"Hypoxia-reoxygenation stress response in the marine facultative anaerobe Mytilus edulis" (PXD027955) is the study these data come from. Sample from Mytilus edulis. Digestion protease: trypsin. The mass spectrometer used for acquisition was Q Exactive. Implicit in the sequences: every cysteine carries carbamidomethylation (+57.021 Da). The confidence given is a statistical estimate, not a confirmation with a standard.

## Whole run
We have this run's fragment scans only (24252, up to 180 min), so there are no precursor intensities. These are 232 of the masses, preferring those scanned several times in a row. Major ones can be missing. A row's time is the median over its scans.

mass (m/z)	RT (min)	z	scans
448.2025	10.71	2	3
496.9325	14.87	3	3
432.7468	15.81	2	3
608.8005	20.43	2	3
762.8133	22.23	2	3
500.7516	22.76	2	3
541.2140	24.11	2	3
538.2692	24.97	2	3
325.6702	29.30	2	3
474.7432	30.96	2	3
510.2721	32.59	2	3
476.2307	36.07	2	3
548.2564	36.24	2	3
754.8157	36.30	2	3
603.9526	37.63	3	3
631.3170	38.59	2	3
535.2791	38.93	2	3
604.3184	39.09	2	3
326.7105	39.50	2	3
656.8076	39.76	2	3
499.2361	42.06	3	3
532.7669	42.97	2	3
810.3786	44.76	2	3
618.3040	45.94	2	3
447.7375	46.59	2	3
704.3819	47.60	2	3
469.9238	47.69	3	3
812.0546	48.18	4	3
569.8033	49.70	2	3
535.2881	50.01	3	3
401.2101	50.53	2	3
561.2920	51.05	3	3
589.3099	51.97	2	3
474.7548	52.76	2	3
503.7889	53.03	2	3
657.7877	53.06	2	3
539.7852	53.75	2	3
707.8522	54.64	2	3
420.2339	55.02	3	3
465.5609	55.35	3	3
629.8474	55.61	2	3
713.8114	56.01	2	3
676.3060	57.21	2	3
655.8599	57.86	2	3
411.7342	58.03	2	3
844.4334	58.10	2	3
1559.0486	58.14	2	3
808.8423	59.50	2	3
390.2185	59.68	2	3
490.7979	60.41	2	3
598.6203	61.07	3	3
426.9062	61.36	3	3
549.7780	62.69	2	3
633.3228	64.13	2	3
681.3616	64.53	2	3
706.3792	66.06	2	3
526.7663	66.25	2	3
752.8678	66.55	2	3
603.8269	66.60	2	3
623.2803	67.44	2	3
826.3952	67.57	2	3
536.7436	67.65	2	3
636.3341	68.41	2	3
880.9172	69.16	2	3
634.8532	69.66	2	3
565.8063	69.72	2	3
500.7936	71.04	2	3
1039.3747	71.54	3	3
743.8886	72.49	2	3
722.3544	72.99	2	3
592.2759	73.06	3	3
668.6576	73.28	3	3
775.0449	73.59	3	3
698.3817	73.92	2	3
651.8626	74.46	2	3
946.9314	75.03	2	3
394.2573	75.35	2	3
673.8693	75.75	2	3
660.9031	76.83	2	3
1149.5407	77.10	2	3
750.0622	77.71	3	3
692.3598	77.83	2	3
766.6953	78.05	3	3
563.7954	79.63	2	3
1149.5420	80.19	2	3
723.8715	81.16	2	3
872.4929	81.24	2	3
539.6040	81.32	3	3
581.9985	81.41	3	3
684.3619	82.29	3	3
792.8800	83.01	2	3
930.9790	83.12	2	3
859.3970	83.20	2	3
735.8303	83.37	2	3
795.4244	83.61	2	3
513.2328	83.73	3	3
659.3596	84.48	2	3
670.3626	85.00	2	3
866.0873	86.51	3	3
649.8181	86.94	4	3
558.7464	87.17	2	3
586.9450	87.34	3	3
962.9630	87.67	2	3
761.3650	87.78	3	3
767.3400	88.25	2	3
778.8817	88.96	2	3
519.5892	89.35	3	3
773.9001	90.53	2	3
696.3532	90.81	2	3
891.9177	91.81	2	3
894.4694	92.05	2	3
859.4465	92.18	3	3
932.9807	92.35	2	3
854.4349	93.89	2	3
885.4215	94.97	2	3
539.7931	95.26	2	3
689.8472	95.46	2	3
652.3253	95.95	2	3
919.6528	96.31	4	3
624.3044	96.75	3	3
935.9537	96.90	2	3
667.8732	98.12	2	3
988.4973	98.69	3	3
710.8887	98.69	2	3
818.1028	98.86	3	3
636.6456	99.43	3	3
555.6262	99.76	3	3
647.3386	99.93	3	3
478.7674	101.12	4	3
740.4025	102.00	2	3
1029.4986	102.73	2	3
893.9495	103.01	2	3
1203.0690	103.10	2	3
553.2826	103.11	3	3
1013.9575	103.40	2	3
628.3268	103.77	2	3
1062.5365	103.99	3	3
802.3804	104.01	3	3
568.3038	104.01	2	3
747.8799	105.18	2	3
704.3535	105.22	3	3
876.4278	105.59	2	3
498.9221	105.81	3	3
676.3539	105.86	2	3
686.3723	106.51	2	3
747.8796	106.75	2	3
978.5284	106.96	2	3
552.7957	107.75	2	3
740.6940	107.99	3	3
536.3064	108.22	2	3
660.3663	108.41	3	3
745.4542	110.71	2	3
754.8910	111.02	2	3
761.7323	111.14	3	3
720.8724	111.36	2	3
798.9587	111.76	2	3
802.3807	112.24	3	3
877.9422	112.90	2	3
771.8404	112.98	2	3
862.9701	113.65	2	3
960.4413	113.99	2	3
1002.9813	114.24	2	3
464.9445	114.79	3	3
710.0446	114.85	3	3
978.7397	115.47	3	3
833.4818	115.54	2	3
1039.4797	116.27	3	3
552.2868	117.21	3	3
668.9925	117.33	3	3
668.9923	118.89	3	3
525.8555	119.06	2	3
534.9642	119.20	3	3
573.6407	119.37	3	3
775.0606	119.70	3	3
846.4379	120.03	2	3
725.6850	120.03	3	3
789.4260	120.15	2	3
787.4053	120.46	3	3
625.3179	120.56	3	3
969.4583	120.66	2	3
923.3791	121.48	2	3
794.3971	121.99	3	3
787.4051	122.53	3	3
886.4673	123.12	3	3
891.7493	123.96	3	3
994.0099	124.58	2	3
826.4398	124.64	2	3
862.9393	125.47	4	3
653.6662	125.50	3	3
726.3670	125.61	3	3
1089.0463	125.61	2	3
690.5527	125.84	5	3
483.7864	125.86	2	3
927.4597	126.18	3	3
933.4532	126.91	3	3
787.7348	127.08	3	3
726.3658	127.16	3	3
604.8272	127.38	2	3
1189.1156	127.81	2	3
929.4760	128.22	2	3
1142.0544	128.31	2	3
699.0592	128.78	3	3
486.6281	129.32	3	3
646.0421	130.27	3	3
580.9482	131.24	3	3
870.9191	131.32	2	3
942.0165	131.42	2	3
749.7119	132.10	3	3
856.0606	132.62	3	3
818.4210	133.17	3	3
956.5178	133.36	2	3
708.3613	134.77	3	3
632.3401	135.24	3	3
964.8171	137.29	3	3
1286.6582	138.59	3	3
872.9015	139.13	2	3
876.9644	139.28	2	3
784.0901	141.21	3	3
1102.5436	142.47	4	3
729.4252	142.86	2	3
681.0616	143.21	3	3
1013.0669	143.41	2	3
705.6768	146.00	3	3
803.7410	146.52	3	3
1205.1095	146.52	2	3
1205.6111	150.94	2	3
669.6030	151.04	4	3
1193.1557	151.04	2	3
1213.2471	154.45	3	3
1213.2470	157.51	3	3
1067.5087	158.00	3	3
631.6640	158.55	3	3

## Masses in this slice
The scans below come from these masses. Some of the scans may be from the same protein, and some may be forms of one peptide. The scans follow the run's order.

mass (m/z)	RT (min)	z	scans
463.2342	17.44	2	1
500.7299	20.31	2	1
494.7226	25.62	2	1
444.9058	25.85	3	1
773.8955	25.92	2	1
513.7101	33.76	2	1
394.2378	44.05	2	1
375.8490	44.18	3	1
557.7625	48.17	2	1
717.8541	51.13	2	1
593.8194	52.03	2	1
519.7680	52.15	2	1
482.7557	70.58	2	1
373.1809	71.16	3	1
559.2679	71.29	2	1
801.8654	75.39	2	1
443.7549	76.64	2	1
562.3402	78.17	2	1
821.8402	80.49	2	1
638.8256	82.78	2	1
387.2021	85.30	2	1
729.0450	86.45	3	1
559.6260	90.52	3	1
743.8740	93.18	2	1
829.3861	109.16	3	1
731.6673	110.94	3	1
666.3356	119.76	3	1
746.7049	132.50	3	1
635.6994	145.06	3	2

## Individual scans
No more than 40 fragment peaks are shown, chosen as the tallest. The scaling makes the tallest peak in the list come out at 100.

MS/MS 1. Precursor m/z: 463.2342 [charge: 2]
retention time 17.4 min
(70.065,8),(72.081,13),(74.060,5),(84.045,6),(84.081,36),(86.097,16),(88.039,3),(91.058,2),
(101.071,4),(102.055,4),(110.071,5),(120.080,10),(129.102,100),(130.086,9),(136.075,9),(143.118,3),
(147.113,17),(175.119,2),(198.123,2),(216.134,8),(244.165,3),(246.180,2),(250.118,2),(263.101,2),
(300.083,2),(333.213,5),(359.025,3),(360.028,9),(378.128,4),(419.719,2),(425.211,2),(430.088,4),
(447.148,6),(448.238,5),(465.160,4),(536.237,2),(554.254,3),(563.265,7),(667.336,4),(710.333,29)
Suggested sequence: SKFDDSVK (prob. 99%)
Peak assignments: y1 at 147.113 | y2 at 246.180 | y3 at 333.213 | y4 at 448.238 | y5 at 563.265 | y6 at 710.333 | y7++ at 419.719 | b2 at 216.134 | y1-H2O at 129.102 | y1-NH3 at 130.086 | b2-H2O at 198.123 | FDD internal at 378.128 | FDDS internal at 465.160 | immonium V at 72.081 | immonium K-NH3 at 84.081 | immonium D at 88.039 | immonium F at 120.080

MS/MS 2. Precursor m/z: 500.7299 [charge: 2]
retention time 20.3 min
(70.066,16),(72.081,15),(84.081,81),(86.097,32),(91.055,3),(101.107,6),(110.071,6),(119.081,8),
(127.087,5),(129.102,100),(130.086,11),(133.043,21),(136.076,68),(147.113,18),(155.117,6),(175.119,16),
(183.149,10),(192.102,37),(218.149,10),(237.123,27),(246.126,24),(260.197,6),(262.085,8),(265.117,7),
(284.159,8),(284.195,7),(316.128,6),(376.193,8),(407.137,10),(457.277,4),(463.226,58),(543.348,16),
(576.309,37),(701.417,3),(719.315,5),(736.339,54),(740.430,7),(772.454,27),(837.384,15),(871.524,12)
Suggested sequence: YTCISSNR (prob. 99%)
Peak assignments: y1 at 175.119 | y3 at 376.193 | y4 at 463.226 | y5 at 576.309 | y6 at 736.339 | y7 at 837.384 | b2 at 265.117 | y6-NH3 at 719.315 | b3-H2O at 407.137 | a2 at 237.123 | TC internal at 262.085 | immonium L/I at 86.097 | immonium C(cam) at 133.043 | immonium Y at 136.076
Another precursor seems to contribute: KVASAPSVIK, 2+, precursor 500.31. Ions: y1 at 147.113 | y2 at 260.197 | b5 at 457.277 | y5 at 543.348 | y7 at 701.417 | b8 at 740.430 | y8 at 772.454 | y9 at 871.524

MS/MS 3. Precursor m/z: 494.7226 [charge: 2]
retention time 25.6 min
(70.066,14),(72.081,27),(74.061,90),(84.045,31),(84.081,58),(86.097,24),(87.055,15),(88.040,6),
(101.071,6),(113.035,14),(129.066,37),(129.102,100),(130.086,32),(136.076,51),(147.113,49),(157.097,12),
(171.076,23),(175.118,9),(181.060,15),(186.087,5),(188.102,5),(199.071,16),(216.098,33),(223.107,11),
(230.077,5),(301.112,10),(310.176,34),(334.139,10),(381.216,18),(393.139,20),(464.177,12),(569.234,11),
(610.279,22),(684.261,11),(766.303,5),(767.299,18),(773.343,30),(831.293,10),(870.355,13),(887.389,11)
Suggested sequence: TNYDNAYK (prob. 99%)
Peak assignments: y1 at 147.113 | y2 at 310.176 | y3 at 381.216 | y5 at 610.279 | y6 at 773.343 | y7 at 887.389 | b2 at 216.098 | y1-H2O at 129.102 | y1-NH3 at 130.086 | y7-NH3 at 870.355 | b2-NH3 at 199.071 | a1 at 74.061 | a2 at 188.102 | NA internal at 186.087 | DN internal at 230.077 | DNA internal at 301.112 | NYD internal at 393.139 | YDNA internal at 464.177 | immonium K-NH3 at 84.081 | immonium N at 87.055 | immonium D at 88.040 | immonium Y at 136.076

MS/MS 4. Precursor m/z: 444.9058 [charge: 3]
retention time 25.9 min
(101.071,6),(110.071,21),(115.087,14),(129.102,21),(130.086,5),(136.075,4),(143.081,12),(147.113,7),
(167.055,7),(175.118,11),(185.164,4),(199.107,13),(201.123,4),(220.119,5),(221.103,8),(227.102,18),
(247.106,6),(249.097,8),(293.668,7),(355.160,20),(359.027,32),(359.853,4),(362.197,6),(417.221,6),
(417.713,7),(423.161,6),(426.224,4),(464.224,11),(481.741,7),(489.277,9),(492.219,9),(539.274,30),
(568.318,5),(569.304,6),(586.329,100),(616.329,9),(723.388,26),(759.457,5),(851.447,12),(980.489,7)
Suggested sequence: AAIPEQHPTNVR (prob. 99%)
Peak assignments: y1 at 175.118 | y4 at 489.277 | y5 at 586.329 | y5++ at 293.668 | y6 at 723.388 | y6++ at 362.197 | y7 at 851.447 | y7++ at 426.224 | y8 at 980.489 | y9++ at 539.274 | y9+++ at 359.853 | b2 at 143.081 | y5-H2O at 568.318 | y5-NH3 at 569.304 | y7-H2O++ at 417.221 | y7-NH3++ at 417.713 | y8-H2O++ at 481.741 | a2 at 115.087 | PT internal at 199.107 | PE internal at 227.102 | PEQ internal at 355.160 | QHPT internal at 464.224 | PEQH internal at 492.219 | immonium Q at 101.071 | immonium H at 110.071

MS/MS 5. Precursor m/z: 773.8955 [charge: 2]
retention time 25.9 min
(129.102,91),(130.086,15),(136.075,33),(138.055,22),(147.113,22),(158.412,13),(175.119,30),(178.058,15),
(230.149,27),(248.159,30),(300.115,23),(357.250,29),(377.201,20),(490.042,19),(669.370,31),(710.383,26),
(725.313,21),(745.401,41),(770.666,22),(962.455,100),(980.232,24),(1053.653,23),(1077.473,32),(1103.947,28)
Suggested sequence: KTNQIGCPTAVETK (prob. 90%)
Peak assignments: y1 at 147.113 | y2 at 248.159 | y3 at 377.201 | y7 at 745.401 | y9 at 962.455 | b2 at 230.149 | y1-H2O at 129.102 | y1-NH3 at 130.086

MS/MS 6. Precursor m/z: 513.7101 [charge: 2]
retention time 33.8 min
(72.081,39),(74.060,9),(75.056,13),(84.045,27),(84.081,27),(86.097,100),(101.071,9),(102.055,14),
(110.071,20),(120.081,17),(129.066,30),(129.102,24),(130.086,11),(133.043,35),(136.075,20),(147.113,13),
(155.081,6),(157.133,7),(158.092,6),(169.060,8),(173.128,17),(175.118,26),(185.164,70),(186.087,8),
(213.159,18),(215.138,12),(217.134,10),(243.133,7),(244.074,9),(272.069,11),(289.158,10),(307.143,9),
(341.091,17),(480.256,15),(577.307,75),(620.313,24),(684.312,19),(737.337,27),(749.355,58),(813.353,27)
Suggested sequence: ECCPGFTR (prob. 99%)
Peak assignments: y1 at 175.118 | y4 at 480.256 | y5 at 577.307 | y5++ at 289.158 | y6 at 737.337 | y1-NH3 at 158.092 | b2-H2O at 272.069 | a1 at 102.055 | immonium T at 74.060 | immonium E-H2O at 84.045 | immonium F at 120.081 | immonium C(cam) at 133.043

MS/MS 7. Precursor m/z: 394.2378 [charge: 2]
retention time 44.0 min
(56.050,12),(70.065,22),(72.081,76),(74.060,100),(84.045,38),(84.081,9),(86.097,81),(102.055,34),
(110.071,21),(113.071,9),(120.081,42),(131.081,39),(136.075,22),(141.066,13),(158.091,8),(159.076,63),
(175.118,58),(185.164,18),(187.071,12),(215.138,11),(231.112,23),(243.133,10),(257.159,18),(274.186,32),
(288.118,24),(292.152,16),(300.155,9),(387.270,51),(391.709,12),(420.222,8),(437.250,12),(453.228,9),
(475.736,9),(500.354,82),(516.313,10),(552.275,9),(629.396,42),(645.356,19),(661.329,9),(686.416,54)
Suggested sequence: TGELIVR (prob. 99%)
Peak assignments: y1 at 175.118 | y2 at 274.186 | y3 at 387.270 | y4 at 500.354 | y5 at 629.396 | y6 at 686.416 | b2 at 159.076 | b3 at 288.118 | y1-NH3 at 158.091 | y2-NH3 at 257.159 | b2-H2O at 141.066 | a1 at 74.060 | a2 at 131.081 | GE internal at 187.071 | EL-CO internal at 215.138 | EL internal at 243.133 | GEL internal at 300.155 | immonium V at 72.081 | immonium E-H2O at 84.045 | immonium L/I at 86.097 | immonium E at 102.055

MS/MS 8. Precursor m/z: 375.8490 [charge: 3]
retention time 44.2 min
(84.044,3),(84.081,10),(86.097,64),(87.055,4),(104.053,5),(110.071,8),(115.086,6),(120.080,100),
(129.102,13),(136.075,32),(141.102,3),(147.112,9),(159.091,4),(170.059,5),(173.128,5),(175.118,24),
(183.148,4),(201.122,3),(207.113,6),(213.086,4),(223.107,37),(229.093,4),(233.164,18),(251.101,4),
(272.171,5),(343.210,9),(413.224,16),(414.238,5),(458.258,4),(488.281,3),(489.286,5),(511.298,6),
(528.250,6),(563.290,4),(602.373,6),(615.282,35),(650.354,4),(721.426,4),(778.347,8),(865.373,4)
Suggested sequence: LFSYSDTHR (prob. 99%)
Peak assignments: y1 at 175.118 | y3 at 413.224 | y3++ at 207.113 | y4 at 528.250 | y5 at 615.282 | y6 at 778.347 | y7 at 865.373 | a2 at 233.164 | SY-CO internal at 223.107 | SY internal at 251.101 | immonium L/I at 86.097 | immonium H at 110.071 | immonium F at 120.080 | immonium Y at 136.075

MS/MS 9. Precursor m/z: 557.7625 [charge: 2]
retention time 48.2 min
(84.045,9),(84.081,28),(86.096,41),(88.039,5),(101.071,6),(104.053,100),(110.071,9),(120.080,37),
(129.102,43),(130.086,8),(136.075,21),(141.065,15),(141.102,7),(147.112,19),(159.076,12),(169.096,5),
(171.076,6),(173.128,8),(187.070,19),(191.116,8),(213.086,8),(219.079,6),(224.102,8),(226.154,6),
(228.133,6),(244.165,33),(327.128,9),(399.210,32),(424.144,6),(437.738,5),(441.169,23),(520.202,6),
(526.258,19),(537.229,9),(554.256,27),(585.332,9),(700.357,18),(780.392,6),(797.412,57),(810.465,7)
Suggested sequence: ADMPDNNLPK (prob. 99%)
Peak assignments: y1 at 147.112 | y2 at 244.165 | y5 at 585.332 | y6 at 700.357 | y7 at 797.412 | y7++ at 399.210 | b2 at 187.070 | y1-H2O at 129.102 | y1-NH3 at 130.086 | y2-H2O at 226.154 | y7-NH3 at 780.392 | a2 at 159.076 | PD internal at 213.086 | NL internal at 228.133 | PDN internal at 327.128 | PDNN internal at 441.169 | PDNNL internal at 554.256 | immonium K-NH3 at 84.081 | immonium L/I at 86.096 | immonium D at 88.039 | immonium M at 104.053

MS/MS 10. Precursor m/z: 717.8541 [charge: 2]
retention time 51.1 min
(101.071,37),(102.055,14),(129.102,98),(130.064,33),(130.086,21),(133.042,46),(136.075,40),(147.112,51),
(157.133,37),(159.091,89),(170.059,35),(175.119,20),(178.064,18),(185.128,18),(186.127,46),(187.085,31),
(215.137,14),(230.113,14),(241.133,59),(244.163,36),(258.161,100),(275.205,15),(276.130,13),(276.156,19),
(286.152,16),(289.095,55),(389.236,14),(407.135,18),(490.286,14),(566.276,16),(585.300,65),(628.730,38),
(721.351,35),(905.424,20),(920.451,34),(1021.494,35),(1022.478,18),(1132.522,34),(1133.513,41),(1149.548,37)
Suggested sequence: WVQTAQCATIEK (prob. 99%)
Peak assignments: y1 at 147.112 | y2 at 276.156 | y3 at 389.236 | y4 at 490.286 | y6 at 721.351 | y8 at 920.451 | y9 at 1021.494 | y10 at 1149.548 | b2 at 286.152 | y1-H2O at 129.102 | y1-NH3 at 130.086 | y10-NH3 at 1132.522 | y10-H2O++ at 566.276 | a2 at 258.161 | immonium Q at 101.071 | immonium E at 102.055 | immonium C(cam) at 133.042 | immonium W at 159.091

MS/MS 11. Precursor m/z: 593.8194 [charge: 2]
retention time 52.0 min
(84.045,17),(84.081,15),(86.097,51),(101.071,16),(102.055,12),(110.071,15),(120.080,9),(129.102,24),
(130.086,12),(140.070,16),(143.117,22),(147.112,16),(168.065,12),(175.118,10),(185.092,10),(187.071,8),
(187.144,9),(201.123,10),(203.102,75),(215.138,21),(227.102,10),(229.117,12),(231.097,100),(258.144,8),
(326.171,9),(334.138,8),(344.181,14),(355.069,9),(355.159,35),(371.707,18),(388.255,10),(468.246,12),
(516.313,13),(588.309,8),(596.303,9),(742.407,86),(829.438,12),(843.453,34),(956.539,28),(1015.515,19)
Suggested sequence: AVGELQNDAIR picked at isotope +1 (prob. 50%) / TIEVPVGDTQK (prob. 20%)
Peak assignments under the best match: y1 at 175.118 | y5 at 588.309 | y7 at 829.438 | y9 at 1015.515 | a2 at 143.117 | immonium E-H2O at 84.045 | immonium L/I at 86.097 | immonium Q at 101.071 | immonium E at 102.055

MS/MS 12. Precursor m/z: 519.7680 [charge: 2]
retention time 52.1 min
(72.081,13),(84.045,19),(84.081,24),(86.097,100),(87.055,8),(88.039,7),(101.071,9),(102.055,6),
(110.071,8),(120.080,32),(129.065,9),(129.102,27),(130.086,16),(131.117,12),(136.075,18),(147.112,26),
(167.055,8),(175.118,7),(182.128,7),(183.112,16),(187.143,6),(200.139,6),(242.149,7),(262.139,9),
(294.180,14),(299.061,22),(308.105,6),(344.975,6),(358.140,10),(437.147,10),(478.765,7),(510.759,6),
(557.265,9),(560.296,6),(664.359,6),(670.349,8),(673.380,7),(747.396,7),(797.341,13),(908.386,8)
Suggested sequence: QVM(+15.99)EQLFK (prob. 90%)
Peak assignments: y1 at 147.112 | y2 at 294.180 | y5 at 664.359 | y1-H2O at 129.102 | y1-NH3 at 130.086 | b3-NH3 at 358.140 | a1 at 101.071 | a2 at 200.139 | p-H2O++ at 510.759 | QL internal at 242.149 | immonium V at 72.081 | immonium E-H2O at 84.045 | immonium K-NH3 at 84.081 | immonium L/I at 86.097 | immonium E at 102.055 | immonium F at 120.080

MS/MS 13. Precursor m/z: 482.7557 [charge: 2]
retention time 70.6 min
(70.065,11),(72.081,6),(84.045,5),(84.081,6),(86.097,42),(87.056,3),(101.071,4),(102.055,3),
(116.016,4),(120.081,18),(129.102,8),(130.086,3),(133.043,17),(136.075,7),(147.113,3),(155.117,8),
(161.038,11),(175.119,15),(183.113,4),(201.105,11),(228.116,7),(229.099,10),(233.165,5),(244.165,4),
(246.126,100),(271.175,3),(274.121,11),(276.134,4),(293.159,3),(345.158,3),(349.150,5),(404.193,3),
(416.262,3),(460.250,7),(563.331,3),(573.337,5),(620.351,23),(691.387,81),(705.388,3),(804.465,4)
Suggested sequence: CIAGFQLR (prob. 99%)
Peak assignments: y1 at 175.119 | y3 at 416.262 | y4 at 563.331 | y5 at 620.351 | y6 at 691.387 | y7 at 804.465 | b2 at 274.121 | b3 at 345.158 | y2-NH3 at 271.175 | a1 at 133.043 | a2 at 246.126 | FQ internal at 276.134 | AGFQ internal at 404.193 | immonium Q-NH3 at 84.045 | immonium L/I at 86.097 | immonium Q at 101.071 | immonium F at 120.081

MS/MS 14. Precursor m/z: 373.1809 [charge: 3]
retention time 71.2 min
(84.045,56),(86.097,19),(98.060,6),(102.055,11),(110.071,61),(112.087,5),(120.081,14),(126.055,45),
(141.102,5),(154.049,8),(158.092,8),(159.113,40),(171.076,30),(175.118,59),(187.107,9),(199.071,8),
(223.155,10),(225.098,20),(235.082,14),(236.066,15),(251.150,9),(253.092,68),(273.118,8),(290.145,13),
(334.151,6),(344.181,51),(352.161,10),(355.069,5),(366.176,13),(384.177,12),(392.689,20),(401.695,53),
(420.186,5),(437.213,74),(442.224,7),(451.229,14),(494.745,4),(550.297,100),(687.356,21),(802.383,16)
Suggested sequence: ESVDHLFDR (prob. 99%)
Peak assignments: y1 at 175.118 | y2 at 290.145 | y3 at 437.213 | y4 at 550.297 | y5 at 687.356 | y5++ at 344.181 | y6 at 802.383 | y6++ at 401.695 | y7++ at 451.229 | y8++ at 494.745 | y1-NH3 at 158.092 | y2-NH3 at 273.118 | y3-NH3 at 420.186 | y6-H2O++ at 392.689 | y7-H2O++ at 442.224 | b2-H2O at 199.071 | a1 at 102.055 | SV-CO internal at 159.113 | SV internal at 187.107 | HL-CO internal at 223.155 | DH-CO internal at 225.098 | HL internal at 251.150 | DH internal at 253.092 | VDH internal at 352.161 | DHL internal at 366.176 | immonium E-H2O at 84.045 | immonium L/I at 86.097 | immonium H at 110.071 | immonium R-NH3 at 112.087 | immonium F at 120.081

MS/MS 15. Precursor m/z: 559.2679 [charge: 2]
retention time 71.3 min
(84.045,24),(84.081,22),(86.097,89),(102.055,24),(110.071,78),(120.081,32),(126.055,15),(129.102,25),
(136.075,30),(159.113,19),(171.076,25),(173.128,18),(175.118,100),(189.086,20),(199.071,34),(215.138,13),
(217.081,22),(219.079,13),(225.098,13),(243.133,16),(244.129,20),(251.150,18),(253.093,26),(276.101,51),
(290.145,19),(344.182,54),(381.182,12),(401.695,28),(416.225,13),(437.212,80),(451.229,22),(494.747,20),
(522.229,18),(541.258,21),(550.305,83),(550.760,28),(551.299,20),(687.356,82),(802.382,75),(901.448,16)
Same neutral mass as scan 14, at another charge and at about the same time. Recurring here: that scan's y2, y3, y5, y5++, y6, y6++, y7++ and y8++.
Suggested sequence: ESVDHLFDR (prob. 99%)
Peak assignments: y1 at 175.118 | y2 at 290.145 | y3 at 437.212 | y5 at 687.356 | y5++ at 344.182 | y6 at 802.382 | y6++ at 401.695 | y7 at 901.448 | y7++ at 451.229 | y8++ at 494.747 | b2 at 217.081 | b2-H2O at 199.071 | a1 at 102.055 | a2 at 189.086 | DH-CO internal at 225.098 | HL internal at 251.150 | DH internal at 253.093 | immonium E-H2O at 84.045 | immonium L/I at 86.097 | immonium H at 110.071 | immonium F at 120.081

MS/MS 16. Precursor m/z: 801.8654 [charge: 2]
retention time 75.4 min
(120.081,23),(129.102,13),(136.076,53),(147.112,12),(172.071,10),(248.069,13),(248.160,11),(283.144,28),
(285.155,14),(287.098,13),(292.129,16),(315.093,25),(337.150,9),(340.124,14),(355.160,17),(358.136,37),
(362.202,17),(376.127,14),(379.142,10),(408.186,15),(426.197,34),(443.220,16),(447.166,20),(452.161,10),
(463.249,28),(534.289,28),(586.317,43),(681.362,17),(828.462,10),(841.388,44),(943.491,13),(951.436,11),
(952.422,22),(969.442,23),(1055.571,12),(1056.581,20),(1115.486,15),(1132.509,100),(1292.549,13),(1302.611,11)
Suggested sequence: ADNGIYQCFATNTK (prob. 99%)
Peak assignments: y1 at 147.112 | y2 at 248.160 | y3 at 362.202 | y4 at 463.249 | y5 at 534.289 | y6 at 681.362 | y7 at 841.388 | y8 at 969.442 | y9 at 1132.509 | y11 at 1302.611 | b4 at 358.136 | y1-H2O at 129.102 | y8-H2O at 951.436 | y8-NH3 at 952.422 | y9-NH3 at 1115.486 | b4-H2O at 340.124 | NG internal at 172.071 | NGI internal at 285.155 | DNG internal at 287.098 | YQ internal at 292.129 | CFA internal at 379.142 | YQC internal at 452.161 | immonium F at 120.081 | immonium Y at 136.076

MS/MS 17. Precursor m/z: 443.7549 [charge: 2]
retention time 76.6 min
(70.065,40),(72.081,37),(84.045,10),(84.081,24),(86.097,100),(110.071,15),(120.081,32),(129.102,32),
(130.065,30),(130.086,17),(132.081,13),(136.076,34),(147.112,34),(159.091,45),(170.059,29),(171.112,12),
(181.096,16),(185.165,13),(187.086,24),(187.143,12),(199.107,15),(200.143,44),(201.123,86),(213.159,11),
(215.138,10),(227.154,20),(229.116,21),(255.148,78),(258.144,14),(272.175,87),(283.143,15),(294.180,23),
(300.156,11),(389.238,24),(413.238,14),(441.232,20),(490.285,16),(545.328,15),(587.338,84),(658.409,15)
Suggested sequence: WLPTLEK (prob. 99%)
Peak assignments: y1 at 147.112 | y3 at 389.238 | y4 at 490.285 | y5 at 587.338 | y1-H2O at 129.102 | y1-NH3 at 130.086 | y2-H2O at 258.144 | a2 at 272.175 | PTLE internal at 441.232 | immonium P at 70.065 | immonium E-H2O at 84.045 | immonium K-NH3 at 84.081 | immonium L/I at 86.097 | immonium W at 159.091

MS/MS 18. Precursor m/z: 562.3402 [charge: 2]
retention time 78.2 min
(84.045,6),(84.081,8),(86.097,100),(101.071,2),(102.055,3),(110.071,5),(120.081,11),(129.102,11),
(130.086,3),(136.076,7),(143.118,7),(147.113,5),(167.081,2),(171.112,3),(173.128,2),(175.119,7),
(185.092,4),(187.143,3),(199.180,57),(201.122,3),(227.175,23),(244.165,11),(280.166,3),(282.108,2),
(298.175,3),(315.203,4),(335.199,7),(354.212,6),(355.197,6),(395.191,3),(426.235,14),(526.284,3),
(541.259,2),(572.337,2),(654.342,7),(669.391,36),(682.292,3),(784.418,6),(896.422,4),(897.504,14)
Suggested sequence: IILDPSLQPK (prob. 99%)
Peak assignments: y1 at 147.113 | y2 at 244.165 | y5 at 572.337 | y6 at 669.391 | y6++ at 335.199 | y7 at 784.418 | y8 at 897.504 | b2 at 227.175 | y1-H2O at 129.102 | y1-NH3 at 130.086 | y3-H2O at 354.212 | y3-NH3 at 355.197 | a2 at 199.180 | PS-H2O internal at 167.081 | SL-CO internal at 173.128 | PS internal at 185.092 | SL internal at 201.122 | PSL-H2O internal at 280.166 | PSL internal at 298.175 | PSLQ internal at 426.235 | immonium Q-NH3 at 84.045 | immonium K-NH3 at 84.081 | immonium L/I at 86.097 | immonium Q at 101.071

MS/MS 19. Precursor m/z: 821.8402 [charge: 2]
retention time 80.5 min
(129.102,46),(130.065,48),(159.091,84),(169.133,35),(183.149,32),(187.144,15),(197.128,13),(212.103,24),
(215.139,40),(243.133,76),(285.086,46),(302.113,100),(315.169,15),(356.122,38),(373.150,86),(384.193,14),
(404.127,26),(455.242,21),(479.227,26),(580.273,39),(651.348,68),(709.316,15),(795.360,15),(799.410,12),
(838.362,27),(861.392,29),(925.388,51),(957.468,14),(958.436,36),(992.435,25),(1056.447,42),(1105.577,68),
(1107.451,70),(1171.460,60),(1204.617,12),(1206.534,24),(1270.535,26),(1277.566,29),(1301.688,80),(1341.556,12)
Suggested sequence: WDAVDMSEETM(+15.99)QGK (prob. 99%)
Peak assignments: y4 at 479.227 | y5 at 580.273 | y6 at 709.316 | y7 at 838.362 | y8 at 925.388 | y9 at 1056.447 | y10 at 1171.460 | y11 at 1270.535 | y12 at 1341.556 | b2 at 302.113 | b3 at 373.150 | y1-H2O at 129.102 | y3-NH3 at 315.169 | y8-CH4SO at 861.392 | y9-CH4SO at 992.435 | y11-CH4SO at 1206.534 | y12-CH4SO at 1277.566 | immonium W at 159.091

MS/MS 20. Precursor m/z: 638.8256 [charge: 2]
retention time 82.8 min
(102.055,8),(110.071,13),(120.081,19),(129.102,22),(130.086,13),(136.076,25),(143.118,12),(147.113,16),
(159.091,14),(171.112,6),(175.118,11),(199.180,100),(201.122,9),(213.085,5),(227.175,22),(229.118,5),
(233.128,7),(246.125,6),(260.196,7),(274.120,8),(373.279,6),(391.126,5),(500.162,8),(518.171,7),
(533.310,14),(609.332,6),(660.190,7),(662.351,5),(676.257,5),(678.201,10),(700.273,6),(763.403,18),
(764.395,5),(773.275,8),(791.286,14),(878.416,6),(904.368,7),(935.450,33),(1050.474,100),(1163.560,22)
Suggested sequence: ILDGDTECLIK (prob. 99%)
Peak assignments: y1 at 147.113 | y2 at 260.196 | y3 at 373.279 | y4 at 533.310 | y5 at 662.351 | y6 at 763.403 | y7 at 878.416 | y8 at 935.450 | y9 at 1050.474 | y10 at 1163.560 | b2 at 227.175 | b8 at 904.368 | y1-H2O at 129.102 | y1-NH3 at 130.086 | a2 at 199.180 | LD-CO internal at 201.122 | LD internal at 229.118 | CL-CO internal at 246.125 | CL internal at 274.120 | TEC internal at 391.126 | immonium E at 102.055

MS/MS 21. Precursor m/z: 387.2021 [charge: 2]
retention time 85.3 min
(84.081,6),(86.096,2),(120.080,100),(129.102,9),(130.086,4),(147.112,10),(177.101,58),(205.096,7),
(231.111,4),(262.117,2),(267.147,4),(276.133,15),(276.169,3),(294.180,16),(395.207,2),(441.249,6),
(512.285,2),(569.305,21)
Suggested sequence: GFGAFFK (prob. 99%)
Peak assignments: y1 at 147.112 | y2 at 294.180 | y3 at 441.249 | y4 at 512.285 | y5 at 569.305 | b2 at 205.096 | b3 at 262.117 | y1-H2O at 129.102 | y1-NH3 at 130.086 | y2-H2O at 276.169 | a2 at 177.101 | FGA internal at 276.133 | immonium K-NH3 at 84.081 | immonium F at 120.080

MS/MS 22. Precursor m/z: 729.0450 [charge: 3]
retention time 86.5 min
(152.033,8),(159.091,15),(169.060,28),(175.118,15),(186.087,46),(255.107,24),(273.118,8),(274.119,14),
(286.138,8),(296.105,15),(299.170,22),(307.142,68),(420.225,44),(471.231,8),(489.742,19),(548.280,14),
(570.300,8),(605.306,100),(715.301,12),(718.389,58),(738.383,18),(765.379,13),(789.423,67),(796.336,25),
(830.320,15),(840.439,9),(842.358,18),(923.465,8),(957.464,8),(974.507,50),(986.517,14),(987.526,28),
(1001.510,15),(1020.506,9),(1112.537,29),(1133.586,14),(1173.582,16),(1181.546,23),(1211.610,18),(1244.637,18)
Suggested sequence: GQSVFVHSVGGGVGQALGQLCK (prob. 99%)
Peak assignments: y2 at 307.142 | y3 at 420.225 | y4 at 548.280 | y5 at 605.306 | y6 at 718.389 | y7 at 789.423 | y9 at 974.507 | y13 at 1244.637 | b2 at 186.087 | b3 at 273.118 | b12 at 1112.537 | b13 at 1211.610 | b2-NH3 at 169.060 | b3-H2O at 255.107 | b9-H2O at 923.465 | LC internal at 274.119 | LGQ internal at 299.170 | FVHS internal at 471.231

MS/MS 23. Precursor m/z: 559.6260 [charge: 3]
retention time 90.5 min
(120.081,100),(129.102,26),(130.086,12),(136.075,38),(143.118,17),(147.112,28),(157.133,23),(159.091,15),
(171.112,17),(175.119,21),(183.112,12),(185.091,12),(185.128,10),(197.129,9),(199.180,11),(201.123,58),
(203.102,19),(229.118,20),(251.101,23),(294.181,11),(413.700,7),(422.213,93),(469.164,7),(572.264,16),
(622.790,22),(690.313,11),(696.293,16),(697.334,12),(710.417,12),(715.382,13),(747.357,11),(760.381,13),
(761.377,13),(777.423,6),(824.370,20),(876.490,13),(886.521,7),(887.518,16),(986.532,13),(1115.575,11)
Suggested sequence: VAIDYEGTLHFANVK (prob. 90%)
Peak assignments: y1 at 147.112 | y6 at 715.382 | y9 at 986.532 | y10 at 1115.575 | y12++ at 697.334 | b2 at 171.112 | y1-H2O at 129.102 | y1-NH3 at 130.086 | a2 at 143.118 | immonium F at 120.081 | immonium Y at 136.075

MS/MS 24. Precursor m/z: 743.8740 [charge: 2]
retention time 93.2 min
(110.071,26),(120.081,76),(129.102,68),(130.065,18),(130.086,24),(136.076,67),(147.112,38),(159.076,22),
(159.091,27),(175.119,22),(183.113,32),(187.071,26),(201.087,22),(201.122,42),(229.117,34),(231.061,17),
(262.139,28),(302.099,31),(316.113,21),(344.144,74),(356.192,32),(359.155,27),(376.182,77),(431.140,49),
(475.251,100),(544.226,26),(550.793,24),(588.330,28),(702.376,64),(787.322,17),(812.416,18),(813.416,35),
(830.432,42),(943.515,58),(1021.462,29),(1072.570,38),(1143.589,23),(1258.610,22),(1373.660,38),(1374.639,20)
Suggested sequence: IDDAELQNIVNDK (prob. 99%)
Peak assignments: y1 at 147.112 | y2 at 262.139 | y3 at 376.182 | y4 at 475.251 | y5 at 588.330 | y6 at 702.376 | y7 at 830.432 | y8 at 943.515 | y9 at 1072.570 | y10 at 1143.589 | y11 at 1258.610 | y12 at 1373.660 | b2 at 229.117 | b3 at 344.144 | b5 at 544.226 | y1-H2O at 129.102 | y1-NH3 at 130.086 | y3-NH3 at 359.155 | y7-H2O at 812.416 | y7-NH3 at 813.416 | a2 at 201.122 | DA-CO internal at 159.076 | DA internal at 187.071 | AE internal at 201.087 | DD internal at 231.061 | DDA internal at 302.099 | DAE internal at 316.113 | LQN internal at 356.192 | DDAE internal at 431.140

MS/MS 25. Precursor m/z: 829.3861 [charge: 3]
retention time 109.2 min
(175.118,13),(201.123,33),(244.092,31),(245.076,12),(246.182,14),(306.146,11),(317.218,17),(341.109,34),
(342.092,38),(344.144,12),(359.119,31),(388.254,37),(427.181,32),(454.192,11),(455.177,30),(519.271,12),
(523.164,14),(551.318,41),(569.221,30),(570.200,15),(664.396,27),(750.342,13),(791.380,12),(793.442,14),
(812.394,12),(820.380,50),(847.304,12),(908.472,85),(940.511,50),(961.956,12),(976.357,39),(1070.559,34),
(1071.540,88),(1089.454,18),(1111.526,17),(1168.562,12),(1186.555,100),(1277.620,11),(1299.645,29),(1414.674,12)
Suggested sequence: no confident match

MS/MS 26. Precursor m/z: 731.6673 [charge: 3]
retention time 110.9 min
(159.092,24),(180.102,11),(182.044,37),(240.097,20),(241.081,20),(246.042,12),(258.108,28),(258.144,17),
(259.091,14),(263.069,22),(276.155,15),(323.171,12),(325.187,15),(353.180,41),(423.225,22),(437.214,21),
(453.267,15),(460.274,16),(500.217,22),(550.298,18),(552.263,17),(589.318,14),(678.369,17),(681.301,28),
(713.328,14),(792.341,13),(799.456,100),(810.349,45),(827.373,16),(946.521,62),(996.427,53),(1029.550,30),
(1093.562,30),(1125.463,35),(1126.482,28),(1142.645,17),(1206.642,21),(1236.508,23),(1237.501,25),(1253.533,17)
Suggested sequence: DM(+15.99)KPPQNLQEWEEEFEK (prob. 99%)
Peak assignments: y2 at 276.155 | y3 at 423.225 | y4 at 552.263 | y5 at 681.301 | y6 at 810.349 | y7 at 996.427 | y8 at 1125.463 | y9 at 1253.533 | b2 at 263.069 | b6 at 713.328 | b7 at 827.373 | y2-H2O at 258.144 | y6-H2O at 792.341 | y9-NH3 at 1236.508 | PPQ internal at 323.171 | PPQN internal at 437.214 | PPQNL internal at 550.298 | immonium W at 159.092 | y9-NH3 13C at 1237.501

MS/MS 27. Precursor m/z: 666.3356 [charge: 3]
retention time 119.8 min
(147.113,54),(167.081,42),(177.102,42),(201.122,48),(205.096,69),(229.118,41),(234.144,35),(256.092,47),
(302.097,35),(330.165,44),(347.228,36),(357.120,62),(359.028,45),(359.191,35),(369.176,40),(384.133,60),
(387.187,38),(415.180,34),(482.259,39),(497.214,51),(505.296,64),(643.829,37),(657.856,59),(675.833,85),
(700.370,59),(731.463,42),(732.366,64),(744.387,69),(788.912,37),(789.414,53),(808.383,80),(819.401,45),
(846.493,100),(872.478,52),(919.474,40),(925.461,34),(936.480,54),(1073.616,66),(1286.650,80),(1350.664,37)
Suggested sequence: FGTDLLGDELKDAM(+15.99)QSLK (prob. 99%)
Peak assignments: y1 at 147.113 | y3 at 347.228 | y7 at 808.383 | y8 at 936.480 | y12 at 1350.664 | y12++ at 675.833 | y13++ at 732.366 | y14++ at 788.912 | y17++ at 925.461 | b2 at 205.096 | y7-CH4SO at 744.387 | y8-CH4SO at 872.478 | y12-CH4SO at 1286.650 | y12-CH4SO++ at 643.829 | y13-CH4SO++ at 700.370 | a2 at 177.102 | GDE internal at 302.097 | TDL internal at 330.165 | GTDL internal at 387.187 | LGDE internal at 415.180 | y14++ 13C at 789.414

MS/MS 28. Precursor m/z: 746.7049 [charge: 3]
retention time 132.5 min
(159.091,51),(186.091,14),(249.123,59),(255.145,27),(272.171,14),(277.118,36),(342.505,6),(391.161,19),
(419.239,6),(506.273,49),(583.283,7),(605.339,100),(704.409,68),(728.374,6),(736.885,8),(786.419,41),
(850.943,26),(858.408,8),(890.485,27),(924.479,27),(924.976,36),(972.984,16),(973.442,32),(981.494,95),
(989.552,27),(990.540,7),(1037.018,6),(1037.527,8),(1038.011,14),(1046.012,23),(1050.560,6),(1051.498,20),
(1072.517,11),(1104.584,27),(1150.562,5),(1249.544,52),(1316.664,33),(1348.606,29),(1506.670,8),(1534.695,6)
Suggested sequence: FENFEVRPDDVWVVSFPR (prob. 99%)
Peak assignments: y2 at 272.171 | y3 at 419.239 | y4 at 506.273 | y5 at 605.339 | y6 at 704.409 | y7 at 890.485 | y8 at 989.552 | y9 at 1104.584 | y11 at 1316.664 | y12++ at 736.885 | y13++ at 786.419 | y14++ at 850.943 | y15++ at 924.479 | y16++ at 981.494 | y17++ at 1046.012 | b2 at 277.118 | b3 at 391.161 | b10 at 1249.544 | b11 at 1348.606 | b12 at 1534.695 | y2-NH3 at 255.145 | y12-NH3++ at 728.374 | y16-NH3++ at 972.984 | y17-H2O++ at 1037.018 | b14-NH3++ at 858.408 | a2 at 249.123 | immonium W at 159.091 | y15++ 13C at 924.976 | y17-H2O++ 13C at 1037.527

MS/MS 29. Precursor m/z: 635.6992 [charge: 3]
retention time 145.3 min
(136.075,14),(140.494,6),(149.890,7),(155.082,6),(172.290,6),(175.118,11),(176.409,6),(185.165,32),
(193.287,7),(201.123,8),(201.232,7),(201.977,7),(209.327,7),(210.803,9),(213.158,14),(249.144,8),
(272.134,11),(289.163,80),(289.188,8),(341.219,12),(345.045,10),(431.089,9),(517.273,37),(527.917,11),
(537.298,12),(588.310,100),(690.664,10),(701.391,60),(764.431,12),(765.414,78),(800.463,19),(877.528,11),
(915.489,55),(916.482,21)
Suggested sequence: VLQPPAGTLLDVLALDNR (prob. 99%)
Peak assignments: y1 at 175.118 | y2 at 289.163 | y4 at 517.273 | y5 at 588.310 | y6 at 701.391 | y7 at 800.463 | y8 at 915.489 | b2 at 213.158 | b3 at 341.219 | b8 at 764.431 | y2-NH3 at 272.134 | a2 at 185.165

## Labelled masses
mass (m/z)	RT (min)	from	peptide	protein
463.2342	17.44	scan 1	SKFDDSVK	Tetraspanin (A0A8S3TW53)
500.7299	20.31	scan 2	YTCISSNR	NRCAM (A0A8S3VCR4)
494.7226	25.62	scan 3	TNYDNAYK	NRCAM (A0A8S3VCR4)
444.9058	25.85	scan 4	AAIPEQHPTNVR	NRCAM (A0A8S3VCR4)
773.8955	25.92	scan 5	KTNQIGCPTAVETK	a variant or close relative of TGFBI (A0A8S3VGV7)
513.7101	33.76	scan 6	ECCPGFTR	TGFBI (A0A8S3VGV7)
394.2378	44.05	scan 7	TGELIVR	NRCAM (A0A8S3VCR4)
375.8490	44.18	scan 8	LFSYSDTHR	KatE (A0A8S3TUD7)
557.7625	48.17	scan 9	ADMPDNNLPK	Tetraspanin (A0A8S3TW53)
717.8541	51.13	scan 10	WVQTAQCATIEK	TGFBI (A0A8S3VGV7)
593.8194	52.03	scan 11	AVGELQNDAIR picked at isotope +1 (uncertain)	Uncharacterized protein (A0A8S3QMV5), if the peptide is right
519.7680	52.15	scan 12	QVM(+15.99)EQLFK	Synaptic vesicle membrane protein VAT-1,Synaptic vesicle membrane protein VAT-1 homolog-like,Synaptic vesicle membrane protein VAT-1 homolog (A0A8S3VCN7)
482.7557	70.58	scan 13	CIAGFQLR	Synaptic vesicle membrane protein VAT-1,Synaptic vesicle membrane protein VAT-1 homolog-like,Synaptic vesicle membrane protein VAT-1 homolog (A0A8S3VCN7)
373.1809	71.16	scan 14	ESVDHLFDR	Synaptic vesicle membrane protein VAT-1,Synaptic vesicle membrane protein VAT-1 homolog-like,Synaptic vesicle membrane protein VAT-1 homolog (A0A8S3VCN7)
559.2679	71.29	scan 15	ESVDHLFDR	Synaptic vesicle membrane protein VAT-1,Synaptic vesicle membrane protein VAT-1 homolog-like,Synaptic vesicle membrane protein VAT-1 homolog (A0A8S3VCN7)
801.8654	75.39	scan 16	ADNGIYQCFATNTK	NRCAM (A0A8S3VCR4)
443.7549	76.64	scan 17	WLPTLEK	a variant or close relative of Uncharacterized protein (A0A8S3QMV5)
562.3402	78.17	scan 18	IILDPSLQPK	Synaptic vesicle membrane protein VAT-1,Synaptic vesicle membrane protein VAT-1 homolog-like,Synaptic vesicle membrane protein VAT-1 homolog (A0A8S3VCN7)
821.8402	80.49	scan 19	WDAVDMSEETM(+15.99)QGK	NRCAM (A0A8S3VCR4)
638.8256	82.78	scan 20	ILDGDTECLIK	TGFBI (A0A8S3VGV7) (or a close relative)
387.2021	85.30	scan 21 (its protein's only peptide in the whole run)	GFGAFFK	IRS-type PTB domain-containing protein (A0A8S3RFC9) (rests on one peptide)
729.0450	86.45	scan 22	GQSVFVHSVGGGVGQALGQLCK	Synaptic vesicle membrane protein VAT-1,Synaptic vesicle membrane protein VAT-1 homolog-like,Synaptic vesicle membrane protein VAT-1 homolog (A0A8S3VCN7)
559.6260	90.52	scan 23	VAIDYEGTLHFANVK	NRCAM (A0A8S3VCR4)
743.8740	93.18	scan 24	IDDAELQNIVNDK	TGFBI (A0A8S3VGV7)
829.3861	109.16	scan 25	not assigned	-
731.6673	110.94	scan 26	DM(+15.99)KPPQNLQEWEEEFEK	COX15 (A0A8S3UUY7)
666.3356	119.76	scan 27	FGTDLLGDELKDAM(+15.99)QSLK	Tetraspanin (A0A8S3TW53)
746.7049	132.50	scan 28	FENFEVRPDDVWVVSFPR	Sulfotransferase domain-containing protein (A0A8S3R715)
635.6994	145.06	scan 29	VLQPPAGTLLDVLALDNR	TGFBI (A0A8S3VGV7)

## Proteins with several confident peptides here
- Scans 1, 9 and 27: 3 peptides of Tetraspanin (MEDL_50303, A0A8S3TW53). These scans cover residues 37-54, 126-133 and 172-181 of its 245 residues.
- Scans 2, 3, 4, 7, 16, 19 and 23: 7 peptides of NRCAM (MEDL_64353, A0A8S3VCR4). These scans cover residues 175-188, 260-274, 567-574, 581-587, 727-734, 782-793 and 909-922 of its 1271 residues.
- Scans 5, 6, 10, 20, 24 and 29: 6 peptides of TGFBI (MEDL_67312, A0A8S3VGV7) or of its close relatives.
- Scans 12, 13, 14, 15, 18 and 22: 5 peptides of Synaptic vesicle membrane protein VAT-1,Synaptic vesicle membrane protein VAT-1 homolog-like,Synaptic vesicle membrane protein VAT-1 homolog (MEDL_63081, A0A8S3VCN7). These scans cover residues 96-117, 138-146, 227-234, 248-255 and 291-300 of its 332 residues.